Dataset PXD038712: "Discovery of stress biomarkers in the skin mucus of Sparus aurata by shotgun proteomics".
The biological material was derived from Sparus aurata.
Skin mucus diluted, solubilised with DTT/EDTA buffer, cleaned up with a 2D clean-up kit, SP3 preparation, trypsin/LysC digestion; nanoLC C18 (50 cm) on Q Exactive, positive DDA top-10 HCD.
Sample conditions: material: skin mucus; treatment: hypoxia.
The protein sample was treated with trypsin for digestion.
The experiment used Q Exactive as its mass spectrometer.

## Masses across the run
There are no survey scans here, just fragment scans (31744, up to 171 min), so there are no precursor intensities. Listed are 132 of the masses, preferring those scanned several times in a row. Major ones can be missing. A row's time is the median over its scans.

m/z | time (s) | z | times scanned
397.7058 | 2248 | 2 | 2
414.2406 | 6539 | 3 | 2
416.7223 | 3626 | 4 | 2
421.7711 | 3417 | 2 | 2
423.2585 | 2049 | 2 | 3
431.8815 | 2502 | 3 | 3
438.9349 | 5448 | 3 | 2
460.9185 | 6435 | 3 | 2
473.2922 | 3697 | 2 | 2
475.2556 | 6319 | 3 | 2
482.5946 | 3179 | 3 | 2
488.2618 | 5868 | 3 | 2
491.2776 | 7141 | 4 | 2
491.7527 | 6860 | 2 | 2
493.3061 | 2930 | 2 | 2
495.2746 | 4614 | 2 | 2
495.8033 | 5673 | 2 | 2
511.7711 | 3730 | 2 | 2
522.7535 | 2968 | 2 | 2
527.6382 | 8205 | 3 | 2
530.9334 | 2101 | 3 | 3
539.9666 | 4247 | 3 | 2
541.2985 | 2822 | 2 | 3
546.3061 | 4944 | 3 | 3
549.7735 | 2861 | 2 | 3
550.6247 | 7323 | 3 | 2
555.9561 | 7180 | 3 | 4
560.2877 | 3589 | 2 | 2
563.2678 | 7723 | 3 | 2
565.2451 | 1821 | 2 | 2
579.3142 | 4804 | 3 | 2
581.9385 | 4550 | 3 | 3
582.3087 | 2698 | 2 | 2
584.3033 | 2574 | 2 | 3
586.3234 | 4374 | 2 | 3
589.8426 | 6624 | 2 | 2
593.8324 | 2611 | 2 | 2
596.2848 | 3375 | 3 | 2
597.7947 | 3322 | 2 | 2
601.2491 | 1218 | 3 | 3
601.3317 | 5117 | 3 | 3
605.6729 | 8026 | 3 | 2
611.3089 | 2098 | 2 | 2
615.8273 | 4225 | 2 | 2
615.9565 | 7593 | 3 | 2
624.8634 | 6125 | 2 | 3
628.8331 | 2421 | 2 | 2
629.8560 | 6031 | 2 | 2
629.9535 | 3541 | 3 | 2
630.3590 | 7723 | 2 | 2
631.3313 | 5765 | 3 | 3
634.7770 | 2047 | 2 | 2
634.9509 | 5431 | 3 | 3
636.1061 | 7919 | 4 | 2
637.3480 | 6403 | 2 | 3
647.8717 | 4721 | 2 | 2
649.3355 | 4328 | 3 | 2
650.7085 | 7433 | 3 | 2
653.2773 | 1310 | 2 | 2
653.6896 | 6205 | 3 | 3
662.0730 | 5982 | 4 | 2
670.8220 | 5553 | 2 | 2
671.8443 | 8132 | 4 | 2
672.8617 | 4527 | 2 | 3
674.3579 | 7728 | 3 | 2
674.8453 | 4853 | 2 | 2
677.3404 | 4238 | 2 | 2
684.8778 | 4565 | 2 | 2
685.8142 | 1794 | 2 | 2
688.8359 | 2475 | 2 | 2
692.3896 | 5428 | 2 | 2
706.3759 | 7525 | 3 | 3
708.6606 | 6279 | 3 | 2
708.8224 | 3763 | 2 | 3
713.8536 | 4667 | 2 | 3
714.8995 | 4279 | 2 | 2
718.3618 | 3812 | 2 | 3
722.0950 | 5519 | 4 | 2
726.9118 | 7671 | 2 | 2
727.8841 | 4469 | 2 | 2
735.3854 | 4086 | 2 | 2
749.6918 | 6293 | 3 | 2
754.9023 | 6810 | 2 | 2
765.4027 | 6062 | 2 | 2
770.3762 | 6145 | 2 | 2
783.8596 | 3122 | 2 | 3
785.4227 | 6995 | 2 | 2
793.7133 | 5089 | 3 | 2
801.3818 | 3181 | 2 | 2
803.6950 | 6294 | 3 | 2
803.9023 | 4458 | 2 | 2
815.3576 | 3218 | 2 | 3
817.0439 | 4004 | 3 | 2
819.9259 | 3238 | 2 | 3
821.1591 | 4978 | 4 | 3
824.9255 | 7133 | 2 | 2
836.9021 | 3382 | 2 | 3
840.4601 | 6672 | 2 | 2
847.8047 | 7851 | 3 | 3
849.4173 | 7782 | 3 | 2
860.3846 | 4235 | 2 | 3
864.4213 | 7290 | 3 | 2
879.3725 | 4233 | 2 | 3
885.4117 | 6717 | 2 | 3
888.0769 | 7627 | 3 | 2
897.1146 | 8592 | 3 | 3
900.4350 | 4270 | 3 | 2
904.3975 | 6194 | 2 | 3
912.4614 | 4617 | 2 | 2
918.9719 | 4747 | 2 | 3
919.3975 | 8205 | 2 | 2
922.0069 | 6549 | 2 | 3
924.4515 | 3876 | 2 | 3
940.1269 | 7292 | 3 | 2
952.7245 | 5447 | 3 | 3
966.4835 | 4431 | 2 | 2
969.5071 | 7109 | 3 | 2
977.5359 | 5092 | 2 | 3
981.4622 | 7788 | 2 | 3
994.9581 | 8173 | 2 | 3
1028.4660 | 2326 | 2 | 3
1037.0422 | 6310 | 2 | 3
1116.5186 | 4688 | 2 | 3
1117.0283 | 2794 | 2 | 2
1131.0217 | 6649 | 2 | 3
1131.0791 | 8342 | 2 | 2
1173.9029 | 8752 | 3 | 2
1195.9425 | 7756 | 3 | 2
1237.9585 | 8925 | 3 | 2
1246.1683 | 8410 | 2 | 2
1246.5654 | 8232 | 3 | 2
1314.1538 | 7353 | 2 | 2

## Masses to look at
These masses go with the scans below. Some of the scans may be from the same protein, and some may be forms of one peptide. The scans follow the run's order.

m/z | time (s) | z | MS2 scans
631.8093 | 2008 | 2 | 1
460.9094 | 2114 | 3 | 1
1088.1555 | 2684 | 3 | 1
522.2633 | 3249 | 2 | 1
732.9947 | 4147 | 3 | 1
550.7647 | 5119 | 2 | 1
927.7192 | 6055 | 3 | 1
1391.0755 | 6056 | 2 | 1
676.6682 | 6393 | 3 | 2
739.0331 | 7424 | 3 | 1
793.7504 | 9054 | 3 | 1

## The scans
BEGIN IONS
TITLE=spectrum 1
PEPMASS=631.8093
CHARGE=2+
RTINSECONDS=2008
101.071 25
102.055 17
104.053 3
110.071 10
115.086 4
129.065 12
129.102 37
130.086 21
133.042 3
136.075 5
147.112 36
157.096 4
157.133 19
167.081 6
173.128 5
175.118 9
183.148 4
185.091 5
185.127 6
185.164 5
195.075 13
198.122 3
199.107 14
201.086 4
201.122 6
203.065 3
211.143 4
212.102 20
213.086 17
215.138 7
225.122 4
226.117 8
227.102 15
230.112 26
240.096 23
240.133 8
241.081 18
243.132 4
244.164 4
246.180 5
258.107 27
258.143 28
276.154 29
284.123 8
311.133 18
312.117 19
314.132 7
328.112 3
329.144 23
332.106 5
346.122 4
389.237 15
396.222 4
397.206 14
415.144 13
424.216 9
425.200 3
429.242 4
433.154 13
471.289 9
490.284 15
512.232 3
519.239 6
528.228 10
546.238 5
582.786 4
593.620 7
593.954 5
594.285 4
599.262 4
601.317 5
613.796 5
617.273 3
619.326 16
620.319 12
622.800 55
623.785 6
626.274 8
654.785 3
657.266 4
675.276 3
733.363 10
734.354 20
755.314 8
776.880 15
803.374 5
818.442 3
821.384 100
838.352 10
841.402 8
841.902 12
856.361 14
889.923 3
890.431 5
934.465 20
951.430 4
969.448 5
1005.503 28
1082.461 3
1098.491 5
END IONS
Proposed peptide: QEAISDETIEK [0.99]
From: Insulin-degrading enzyme (IDE, A0A671UB15)
Identified fragments:
y1 +K: 147.112
y2 +E: 276.154
y3 +I: 389.237
y4 +T: 490.284
y5 +E: 619.326
y6 +D: 734.354
y7 +S: 821.384
y8 +I: 934.465
y9 +A: 1005.503
b2 +QE: 258.107
b3 +A: 329.144
y1-18: 129.102
y1-17: 130.086
y2-18: 258.143
y5-18: 601.317
y7-18: 803.374
b2-18: 240.096
b2-17: 241.081
b3-18: 311.133
b3-17: 312.117
b4-18: 424.216
b4-17: 425.200
b5-17: 512.232
b6-18: 626.274
b7-18: 755.314
b8-18: 856.361
b9-18: 969.448
b10-18: 1098.491
a1: 101.071
a2: 230.112
p-18^2: 622.800
internal AI-28: 157.133
internal IS-28: 173.128
internal AI: 185.127
internal EA: 201.086
internal IS: 201.122
internal SD: 203.065
internal TI: 215.138
internal IE-18: 225.122
internal IE: 243.132
internal DET-18: 328.112
internal SDE: 332.106
internal DET: 346.122
internal SDET: 433.154
E immonium: 102.055

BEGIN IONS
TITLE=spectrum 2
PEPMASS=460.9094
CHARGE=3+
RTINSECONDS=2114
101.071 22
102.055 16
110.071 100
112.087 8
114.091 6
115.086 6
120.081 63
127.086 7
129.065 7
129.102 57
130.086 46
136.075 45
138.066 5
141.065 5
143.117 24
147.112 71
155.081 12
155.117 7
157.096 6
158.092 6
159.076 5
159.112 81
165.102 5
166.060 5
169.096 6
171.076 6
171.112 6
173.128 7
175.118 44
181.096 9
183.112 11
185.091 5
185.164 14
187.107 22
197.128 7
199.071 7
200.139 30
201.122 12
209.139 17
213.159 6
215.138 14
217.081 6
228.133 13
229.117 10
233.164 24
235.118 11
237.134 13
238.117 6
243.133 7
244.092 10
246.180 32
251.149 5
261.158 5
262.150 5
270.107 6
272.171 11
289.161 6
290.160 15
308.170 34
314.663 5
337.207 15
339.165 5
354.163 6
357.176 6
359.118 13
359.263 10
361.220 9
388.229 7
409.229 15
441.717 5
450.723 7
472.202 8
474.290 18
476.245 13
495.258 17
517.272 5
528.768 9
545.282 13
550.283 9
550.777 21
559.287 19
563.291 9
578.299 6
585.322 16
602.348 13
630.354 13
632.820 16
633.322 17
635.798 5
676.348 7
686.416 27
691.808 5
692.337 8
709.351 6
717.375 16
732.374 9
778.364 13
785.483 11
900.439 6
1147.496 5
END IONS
Proposed peptide: GLHPGTTDQDLVK [0.99]
From: RNA binding motif, single stranded interacting protein 2a (LOC115583760, A0A671YEJ7)
Identified fragments:
y1 +K: 147.112
y2 +V: 246.180
y3 +L: 359.263
y4 +D: 474.290
y5 +Q: 602.348
y6 +D: 717.375
b2 +GL: 171.112
b3 +H: 308.170
b6 +PGT: 563.291
y1-18: 129.102
y1-17: 130.086
y5-17: 585.322
b3-18: 290.160
b6-18: 545.282
a2: 143.117
internal QDL: 357.176
internal DQD: 359.118
internal DQDL: 472.202
Q immonium: 101.071
H immonium: 110.071

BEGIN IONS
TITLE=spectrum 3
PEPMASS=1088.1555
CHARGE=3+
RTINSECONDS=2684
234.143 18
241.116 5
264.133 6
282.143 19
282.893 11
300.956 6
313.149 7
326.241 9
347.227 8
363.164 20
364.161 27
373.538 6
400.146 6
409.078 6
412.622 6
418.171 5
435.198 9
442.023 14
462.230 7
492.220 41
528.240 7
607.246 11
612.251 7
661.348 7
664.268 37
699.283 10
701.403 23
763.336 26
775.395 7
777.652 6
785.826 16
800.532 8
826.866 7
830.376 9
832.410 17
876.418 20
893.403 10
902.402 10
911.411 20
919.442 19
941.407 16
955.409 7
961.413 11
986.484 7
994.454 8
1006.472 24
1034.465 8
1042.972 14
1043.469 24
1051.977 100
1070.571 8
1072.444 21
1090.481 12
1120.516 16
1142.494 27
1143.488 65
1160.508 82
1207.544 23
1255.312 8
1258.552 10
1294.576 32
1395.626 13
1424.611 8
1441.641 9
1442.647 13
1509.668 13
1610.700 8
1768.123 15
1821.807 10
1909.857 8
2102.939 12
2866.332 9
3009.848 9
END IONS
Proposed peptide: QAYVSSGHQMAPPSPNTNTSSNSSGGGGEQLSK [0.99]
From: RNA binding motif, single stranded interacting protein 2a (LOC115583760, A0A671YEJ7)
Identified fragments:
y2 +SK: 234.143
y3 +L: 347.227
y6 +GEQ: 661.348
y8 +GG: 775.395
y9 +G: 832.410
y10 +S: 919.442
y11 +S: 1006.472
y12 +N: 1120.516
y13 +S: 1207.544
y14 +S: 1294.576
y15 +T: 1395.626
y16 +N: 1509.668
y17 +T: 1610.700
y19 +PN: 1821.807
y19^2: 911.411
y22 +PPS: 2102.939
y22^2: 1051.977
b3 +QAY: 363.164
b4 +V: 462.230
b8: 830.376
b11 +QMA: 1160.508
b14 +PPS: 1441.641
b16^2 +PN: 826.866
y19-18^2: 902.402
y21-18^2: 994.454
y22-18^2: 1042.972
y22-17^2: 1043.469
b9-17: 941.407
b10-17: 1072.444
b11-18: 1142.494
b11-17: 1143.488
b14-17: 1424.611
internal PPS-18: 264.133
internal PPS: 282.143
internal PNT: 313.149
internal PNTNT: 528.240
b14 M+1: 1442.647

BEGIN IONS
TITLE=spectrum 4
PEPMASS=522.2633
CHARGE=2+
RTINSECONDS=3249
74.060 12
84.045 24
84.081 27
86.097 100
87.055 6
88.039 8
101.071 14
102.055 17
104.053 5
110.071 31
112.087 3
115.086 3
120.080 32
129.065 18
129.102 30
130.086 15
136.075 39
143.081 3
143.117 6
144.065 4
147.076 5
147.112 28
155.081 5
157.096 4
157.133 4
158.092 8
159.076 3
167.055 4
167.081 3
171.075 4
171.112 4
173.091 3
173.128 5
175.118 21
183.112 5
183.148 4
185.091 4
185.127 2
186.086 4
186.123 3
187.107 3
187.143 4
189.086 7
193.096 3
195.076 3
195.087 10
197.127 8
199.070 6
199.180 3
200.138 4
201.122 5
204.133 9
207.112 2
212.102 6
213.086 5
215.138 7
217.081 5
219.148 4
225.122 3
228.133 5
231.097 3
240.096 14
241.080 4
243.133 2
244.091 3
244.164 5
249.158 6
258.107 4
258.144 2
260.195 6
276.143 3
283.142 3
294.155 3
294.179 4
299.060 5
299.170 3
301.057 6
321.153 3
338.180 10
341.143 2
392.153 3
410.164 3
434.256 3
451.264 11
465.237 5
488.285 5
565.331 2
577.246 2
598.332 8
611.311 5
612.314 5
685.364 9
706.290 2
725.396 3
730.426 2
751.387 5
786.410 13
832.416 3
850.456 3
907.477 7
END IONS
Proposed peptide: EQTSFLYR [0.99]
From: Potassium channel tetramerization domain containing 17 (kctd17, A0A671UIP0)
Identified fragments:
y1 +R: 175.118
y2 +Y: 338.180
y3 +L: 451.264
y4 +F: 598.332
y5 +S: 685.364
y6 +T: 786.410
b2 +EQ: 258.107
y1-17: 158.092
y2-17: 321.153
b2-18: 240.096
b2-17: 241.080
b3-18: 341.143
a1: 102.055
T immonium: 74.060
E-18 immonium: 84.045
L/I immonium: 86.097
Q immonium: 101.071
R-17 immonium: 112.087
F immonium: 120.080
Y immonium: 136.075

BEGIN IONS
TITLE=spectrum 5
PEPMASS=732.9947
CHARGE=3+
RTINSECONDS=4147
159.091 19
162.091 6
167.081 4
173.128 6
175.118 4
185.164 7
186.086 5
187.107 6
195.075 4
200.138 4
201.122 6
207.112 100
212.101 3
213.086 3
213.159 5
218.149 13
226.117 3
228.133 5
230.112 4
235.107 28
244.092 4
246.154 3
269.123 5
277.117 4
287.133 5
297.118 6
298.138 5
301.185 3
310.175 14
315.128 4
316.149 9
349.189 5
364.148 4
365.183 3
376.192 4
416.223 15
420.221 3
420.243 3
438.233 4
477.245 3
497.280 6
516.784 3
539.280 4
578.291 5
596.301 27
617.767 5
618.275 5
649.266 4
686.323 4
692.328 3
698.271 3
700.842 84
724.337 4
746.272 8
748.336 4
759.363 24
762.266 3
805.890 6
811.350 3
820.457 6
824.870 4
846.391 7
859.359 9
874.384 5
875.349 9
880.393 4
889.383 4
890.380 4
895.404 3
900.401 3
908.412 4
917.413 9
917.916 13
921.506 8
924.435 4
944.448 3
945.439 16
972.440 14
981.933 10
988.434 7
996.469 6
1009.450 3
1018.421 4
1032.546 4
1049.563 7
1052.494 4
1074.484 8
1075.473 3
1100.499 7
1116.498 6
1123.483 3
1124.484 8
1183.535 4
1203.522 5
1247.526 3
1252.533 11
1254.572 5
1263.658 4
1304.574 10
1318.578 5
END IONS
Proposed peptide: SFEGQTDKTEEWYGTQYK [0.99]
From: Insulin-degrading enzyme (IDE, A0A671UB15)
Identified fragments:
y2 +YK: 310.175
y3 +Q: 438.233
y4 +T: 539.280
y5 +G: 596.301
y6 +Y: 759.363
y7 +W: 945.439
y8 +E: 1074.484
y9 +E: 1203.522
y10 +T: 1304.574
y13^2 +TDK: 824.870
y15^2 +GQ: 917.413
y16^2 +E: 981.933
b2 +SF: 235.107
b3 +E: 364.148
b10: 1123.483
b11 +E: 1252.533
y3-18: 420.221
y5-18: 578.291
y14-17^2: 880.393
y15-18^2: 908.412
b11-18^2: 617.767
a2: 207.112
internal GQT-18: 269.123
internal GQT: 287.133
internal EGQ-18: 297.118
internal EGQ: 315.128
W immonium: 159.091
y15^2 M+1: 917.916

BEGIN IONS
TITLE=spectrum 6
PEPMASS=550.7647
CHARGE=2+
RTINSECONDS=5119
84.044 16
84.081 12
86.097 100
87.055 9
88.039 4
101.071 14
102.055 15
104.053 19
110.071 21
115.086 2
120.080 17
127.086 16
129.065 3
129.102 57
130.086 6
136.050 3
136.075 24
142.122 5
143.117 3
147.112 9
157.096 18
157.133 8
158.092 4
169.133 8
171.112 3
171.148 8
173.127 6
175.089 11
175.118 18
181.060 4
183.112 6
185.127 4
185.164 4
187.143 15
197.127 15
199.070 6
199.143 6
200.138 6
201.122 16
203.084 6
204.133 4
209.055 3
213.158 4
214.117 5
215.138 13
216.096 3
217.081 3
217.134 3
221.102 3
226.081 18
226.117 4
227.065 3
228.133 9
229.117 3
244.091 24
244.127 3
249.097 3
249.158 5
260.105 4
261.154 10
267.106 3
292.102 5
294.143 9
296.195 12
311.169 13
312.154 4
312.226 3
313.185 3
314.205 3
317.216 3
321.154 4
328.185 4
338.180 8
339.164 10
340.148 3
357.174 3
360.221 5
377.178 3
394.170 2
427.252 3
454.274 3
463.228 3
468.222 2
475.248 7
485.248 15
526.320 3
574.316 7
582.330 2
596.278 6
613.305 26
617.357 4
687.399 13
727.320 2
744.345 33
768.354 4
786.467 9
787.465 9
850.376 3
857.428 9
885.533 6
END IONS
Proposed peptide: ENIMQFYR [0.99]
From: Insulin-degrading enzyme (IDE, A0A671UB15)
Identified fragments:
y1 +R: 175.118
y2 +Y: 338.180
y3 +F: 485.248
y4 +Q: 613.305
y5 +M: 744.345
y6 +I: 857.428
b2 +EN: 244.091
b3 +I: 357.174
y1-17: 158.092
y2-17: 321.154
y3-17: 468.222
y4-17: 596.278
y5-17: 727.320
b2-18: 226.081
b2-17: 227.065
b3-18: 339.164
b3-17: 340.148
a1: 102.055
a2: 216.096
E-18 immonium: 84.044
L/I immonium: 86.097
N immonium: 87.055
Q immonium: 101.071
M immonium: 104.053
F immonium: 120.080
Y immonium: 136.075

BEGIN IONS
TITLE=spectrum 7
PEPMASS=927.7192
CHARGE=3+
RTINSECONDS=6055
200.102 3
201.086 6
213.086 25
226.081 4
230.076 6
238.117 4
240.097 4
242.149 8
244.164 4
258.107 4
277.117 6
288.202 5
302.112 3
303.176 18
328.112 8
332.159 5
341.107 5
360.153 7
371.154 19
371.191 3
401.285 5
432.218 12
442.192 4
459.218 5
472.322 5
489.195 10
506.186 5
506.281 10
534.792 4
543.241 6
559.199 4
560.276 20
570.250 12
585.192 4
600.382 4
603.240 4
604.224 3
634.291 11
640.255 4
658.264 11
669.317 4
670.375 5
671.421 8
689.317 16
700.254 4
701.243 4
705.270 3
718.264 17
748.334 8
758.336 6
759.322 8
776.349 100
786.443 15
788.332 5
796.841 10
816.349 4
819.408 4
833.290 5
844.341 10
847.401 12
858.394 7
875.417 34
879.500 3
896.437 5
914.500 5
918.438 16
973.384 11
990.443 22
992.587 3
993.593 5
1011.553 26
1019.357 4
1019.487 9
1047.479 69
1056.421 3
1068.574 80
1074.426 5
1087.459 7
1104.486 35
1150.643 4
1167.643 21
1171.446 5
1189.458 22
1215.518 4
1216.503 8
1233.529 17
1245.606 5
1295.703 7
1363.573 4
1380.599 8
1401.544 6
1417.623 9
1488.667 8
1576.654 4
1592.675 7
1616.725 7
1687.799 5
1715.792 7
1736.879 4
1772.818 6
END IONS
Proposed peptide: VAAEGDDWETDPDFENDVSEQEQR [0.99]
From: Hematopoietic cell-specific Lyn substrate 1 (hcls1, A0A671W328)
Identified fragments:
y2 +QR: 303.176
y3 +E: 432.218
y4 +Q: 560.276
y5 +E: 689.317
y6 +S: 776.349
y7 +V: 875.417
y8 +D: 990.443
y9 +N: 1104.486
y10 +E: 1233.529
y11 +F: 1380.599
y13 +PD: 1592.675
y13^2: 796.841
b3 +VAA: 242.149
b4 +E: 371.191
b6 +GD: 543.241
b7 +D: 658.264
b8 +W: 844.341
b9 +E: 973.384
b10 +T: 1074.426
b11 +D: 1189.458
b13 +PD: 1401.544
y6-18: 758.336
y6-17: 759.322
y7-17: 858.394
y9-17: 1087.459
y10-18: 1215.518
y10-17: 1216.503
y11-17: 1363.573
y13-17^2: 788.332
b7-18: 640.255
b10-18: 1056.421
b11-18: 1171.446
a8: 816.349
internal AE: 201.086
internal DP: 213.086
internal ND: 230.076
internal EQ-18: 240.097
internal EQ: 258.107
internal FE: 277.117
internal DW: 302.112
internal DPD: 328.112
internal PDF: 360.153
internal PDFE: 489.195
internal DFEN: 506.186
internal PDFEN: 603.240
internal PDFEND: 718.264

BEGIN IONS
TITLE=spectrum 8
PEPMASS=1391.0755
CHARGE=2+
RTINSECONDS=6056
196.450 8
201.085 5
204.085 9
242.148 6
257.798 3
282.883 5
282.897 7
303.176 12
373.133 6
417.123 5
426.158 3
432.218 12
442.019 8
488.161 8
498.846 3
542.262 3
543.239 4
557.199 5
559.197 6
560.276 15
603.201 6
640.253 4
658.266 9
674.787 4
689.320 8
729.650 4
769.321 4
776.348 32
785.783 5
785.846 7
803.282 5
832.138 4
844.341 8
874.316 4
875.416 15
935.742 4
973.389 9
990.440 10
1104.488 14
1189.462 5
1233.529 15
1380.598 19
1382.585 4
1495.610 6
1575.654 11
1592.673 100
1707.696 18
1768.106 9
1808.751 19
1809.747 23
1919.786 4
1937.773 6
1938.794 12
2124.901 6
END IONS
Same neutral mass as scan 7, at another charge and at about the same time. Recurring here: that scan's y5, y6, y7, y8, y9, y10, y11 and y13.
Proposed peptide: VAAEGDDWETDPDFENDVSEQEQR [0.99]
From: Hematopoietic cell-specific Lyn substrate 1 (hcls1, A0A671W328)
Identified fragments:
y2 +QR: 303.176
y3 +E: 432.218
y4 +Q: 560.276
y5 +E: 689.320
y6 +S: 776.348
y7 +V: 875.416
y8 +D: 990.440
y9 +N: 1104.488
y10 +E: 1233.529
y11 +F: 1380.598
y12 +D: 1495.610
y13 +P: 1592.673
y14 +D: 1707.696
y15 +T: 1808.751
y16 +E: 1937.773
b3 +VAA: 242.148
b6 +EGD: 543.239
b7 +D: 658.266
b8 +W: 844.341
b9 +E: 973.389
b11 +TD: 1189.462
y4-18: 542.262
y13-17: 1575.654
y16-18: 1919.786
b7-18: 640.253
internal AE: 201.085
internal AEGD: 373.133
internal EGDD: 417.123
y15 M+1: 1809.747

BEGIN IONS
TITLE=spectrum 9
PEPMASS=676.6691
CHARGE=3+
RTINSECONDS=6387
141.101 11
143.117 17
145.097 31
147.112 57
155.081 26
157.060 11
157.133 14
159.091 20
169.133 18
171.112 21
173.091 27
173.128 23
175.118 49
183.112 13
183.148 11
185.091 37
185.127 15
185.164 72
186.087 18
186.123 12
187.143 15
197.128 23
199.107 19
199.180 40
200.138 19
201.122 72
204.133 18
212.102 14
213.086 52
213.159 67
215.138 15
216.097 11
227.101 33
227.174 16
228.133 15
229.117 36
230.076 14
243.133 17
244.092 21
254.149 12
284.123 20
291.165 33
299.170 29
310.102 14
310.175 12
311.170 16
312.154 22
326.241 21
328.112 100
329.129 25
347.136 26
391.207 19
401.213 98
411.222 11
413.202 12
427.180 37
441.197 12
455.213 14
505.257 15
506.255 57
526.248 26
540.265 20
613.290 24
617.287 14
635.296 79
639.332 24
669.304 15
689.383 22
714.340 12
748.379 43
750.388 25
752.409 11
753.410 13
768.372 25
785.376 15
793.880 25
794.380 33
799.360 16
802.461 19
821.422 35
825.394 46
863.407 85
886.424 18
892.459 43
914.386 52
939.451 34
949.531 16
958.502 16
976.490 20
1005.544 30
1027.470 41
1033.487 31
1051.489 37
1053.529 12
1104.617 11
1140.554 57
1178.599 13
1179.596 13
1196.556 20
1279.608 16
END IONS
Proposed peptide: none found
A peptide near this m/z would explain some peaks: IVLLDC(cam)SLEYK [z=2] - y1 147.112, b2 213.159, y2 310.175, b3 326.241, y5 639.332, y6 799.360, y7 914.386, y8 1027.470, y9 1140.554

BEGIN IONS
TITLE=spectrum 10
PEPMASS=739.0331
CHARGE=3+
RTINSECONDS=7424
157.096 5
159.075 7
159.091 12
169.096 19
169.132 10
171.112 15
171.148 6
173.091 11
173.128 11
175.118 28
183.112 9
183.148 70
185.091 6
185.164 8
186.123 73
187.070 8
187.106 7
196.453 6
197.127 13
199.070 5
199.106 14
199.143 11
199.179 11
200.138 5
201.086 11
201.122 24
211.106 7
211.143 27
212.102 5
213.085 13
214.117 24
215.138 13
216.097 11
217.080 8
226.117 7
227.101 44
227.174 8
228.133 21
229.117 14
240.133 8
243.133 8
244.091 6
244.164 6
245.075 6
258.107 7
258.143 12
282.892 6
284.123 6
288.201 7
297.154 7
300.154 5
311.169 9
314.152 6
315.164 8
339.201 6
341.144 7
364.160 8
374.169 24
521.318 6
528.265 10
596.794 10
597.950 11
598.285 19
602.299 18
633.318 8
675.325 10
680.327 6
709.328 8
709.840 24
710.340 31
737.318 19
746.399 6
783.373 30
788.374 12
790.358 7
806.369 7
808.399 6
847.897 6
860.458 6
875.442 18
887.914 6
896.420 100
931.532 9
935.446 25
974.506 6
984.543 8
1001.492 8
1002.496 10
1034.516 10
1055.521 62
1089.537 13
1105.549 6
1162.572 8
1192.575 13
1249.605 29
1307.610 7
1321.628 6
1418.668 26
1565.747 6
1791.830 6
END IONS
Proposed peptide: NVPIPEFPEHPFQEEHLR [0.99]
From: Insulin-degrading enzyme (IDE, A0A671UB15)
Identified fragments:
y1 +R: 175.118
y2 +L: 288.201
y8: 1055.521
y8^2: 528.265
y9 +H: 1192.575
y9^2: 596.794
y10 +E: 1321.628
y11 +P: 1418.668
y11^2: 709.840
y12 +F: 1565.747
y12^2: 783.373
y13^2 +E: 847.897
y14 +P: 1791.830
y14^2: 896.420
y16^2 +PI: 1001.492
b2 +NV: 214.117
b3 +P: 311.169
y14-17^2: 887.914
b6-17: 633.318
a2: 186.123
internal PEH: 364.160
internal PEF: 374.169
internal PEFPEH: 737.318
y11^2 M+1: 710.340

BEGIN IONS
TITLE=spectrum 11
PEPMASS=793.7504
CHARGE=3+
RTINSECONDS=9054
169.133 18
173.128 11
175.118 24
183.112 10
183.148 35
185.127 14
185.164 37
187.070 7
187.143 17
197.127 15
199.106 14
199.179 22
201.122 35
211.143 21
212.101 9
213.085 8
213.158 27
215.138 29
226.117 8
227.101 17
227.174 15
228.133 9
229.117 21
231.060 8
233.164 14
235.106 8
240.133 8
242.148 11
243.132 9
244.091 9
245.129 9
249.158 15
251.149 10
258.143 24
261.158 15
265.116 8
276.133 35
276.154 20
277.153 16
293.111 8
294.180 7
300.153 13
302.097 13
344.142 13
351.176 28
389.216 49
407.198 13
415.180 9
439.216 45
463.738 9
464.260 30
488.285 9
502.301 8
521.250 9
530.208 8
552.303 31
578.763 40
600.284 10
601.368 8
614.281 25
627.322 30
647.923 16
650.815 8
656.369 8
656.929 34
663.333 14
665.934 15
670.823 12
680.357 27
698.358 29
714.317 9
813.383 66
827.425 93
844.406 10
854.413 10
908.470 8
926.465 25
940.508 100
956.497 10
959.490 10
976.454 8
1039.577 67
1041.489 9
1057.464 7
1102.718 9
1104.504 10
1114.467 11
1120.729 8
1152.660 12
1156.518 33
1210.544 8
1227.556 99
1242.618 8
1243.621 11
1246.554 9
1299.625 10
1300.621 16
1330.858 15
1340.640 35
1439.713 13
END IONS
Proposed peptide: VNHLYADIDDALVIFQLYEK [0.90]
From: Lymphocyte cytosolic protein 1 (L-plastin) (LCP1, A0A671TQQ4)
Identified fragments:
y2 +EK: 276.154
y3 +Y: 439.216
y4 +L: 552.303
y5 +Q: 680.357
y6 +F: 827.425
y7 +I: 940.508
y8 +V: 1039.577
y9 +L: 1152.660
b3 +VNH: 351.176
b4 +L: 464.260
b5 +Y: 627.322
b6 +A: 698.358
b7 +D: 813.383
b7^2: 407.198
b8 +I: 926.465
b8^2: 463.738
b9 +D: 1041.489
b9^2: 521.250
b10 +D: 1156.518
b10^2: 578.763
b11 +A: 1227.556
b11^2: 614.281
b12 +L: 1340.640
b12^2: 670.823
b13 +V: 1439.713
y2-18: 258.143
y5-17: 663.333
internal AL: 185.127
internal LV-28: 185.164
internal AD: 187.070
internal DI-28: 201.122
internal LV: 213.158
internal DI: 229.117
internal DD: 231.060
internal IF-28: 233.164
internal YA: 235.106
internal QL: 242.148
internal LY-28: 249.158
internal HL: 251.149
internal IF: 261.158
internal YE-28: 265.116
internal FQ: 276.133
internal LY: 277.153
internal YE: 293.111
internal ADI: 300.153
internal DDA: 302.097
internal DID: 344.142
internal IFQ: 389.216
internal ADID: 415.180
internal VIFQ: 488.285
internal IFQL: 502.301

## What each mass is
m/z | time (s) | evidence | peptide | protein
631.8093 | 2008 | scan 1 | QEAISDETIEK | IDE
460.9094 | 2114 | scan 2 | GLHPGTTDQDLVK | RNA binding motif, single stranded interacting protein 2a (A0A671YEJ7)
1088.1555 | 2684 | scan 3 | QAYVSSGHQMAPPSPNTNTSSNSSGGGGEQLSK | RNA binding motif, single stranded interacting protein 2a (A0A671YEJ7)
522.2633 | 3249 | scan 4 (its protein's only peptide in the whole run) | EQTSFLYR | kctd17 (rests on one peptide)
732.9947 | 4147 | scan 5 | SFEGQTDKTEEWYGTQYK | IDE
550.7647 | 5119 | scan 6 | ENIMQFYR | IDE
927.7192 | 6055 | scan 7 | VAAEGDDWETDPDFENDVSEQEQR | hcls1
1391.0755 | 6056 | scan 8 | VAAEGDDWETDPDFENDVSEQEQR | hcls1
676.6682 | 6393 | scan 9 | unknown | -
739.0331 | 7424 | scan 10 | NVPIPEFPEHPFQEEHLR | IDE
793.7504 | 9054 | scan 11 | VNHLYADIDDALVIFQLYEK | LCP1

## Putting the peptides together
- Scans 1, 5, 6 and 10: 4 peptides of Insulin-degrading enzyme (IDE, A0A671UB15). These scans cover residues 279-296, 482-510 and 932-939 of its 1017 residues.
- Scans 2 and 3: 2 peptides of RNA binding motif, single stranded interacting protein 2a (LOC115583760, A0A671YEJ7). These scans cover residues 26-58 and 65-77 of its 399 residues.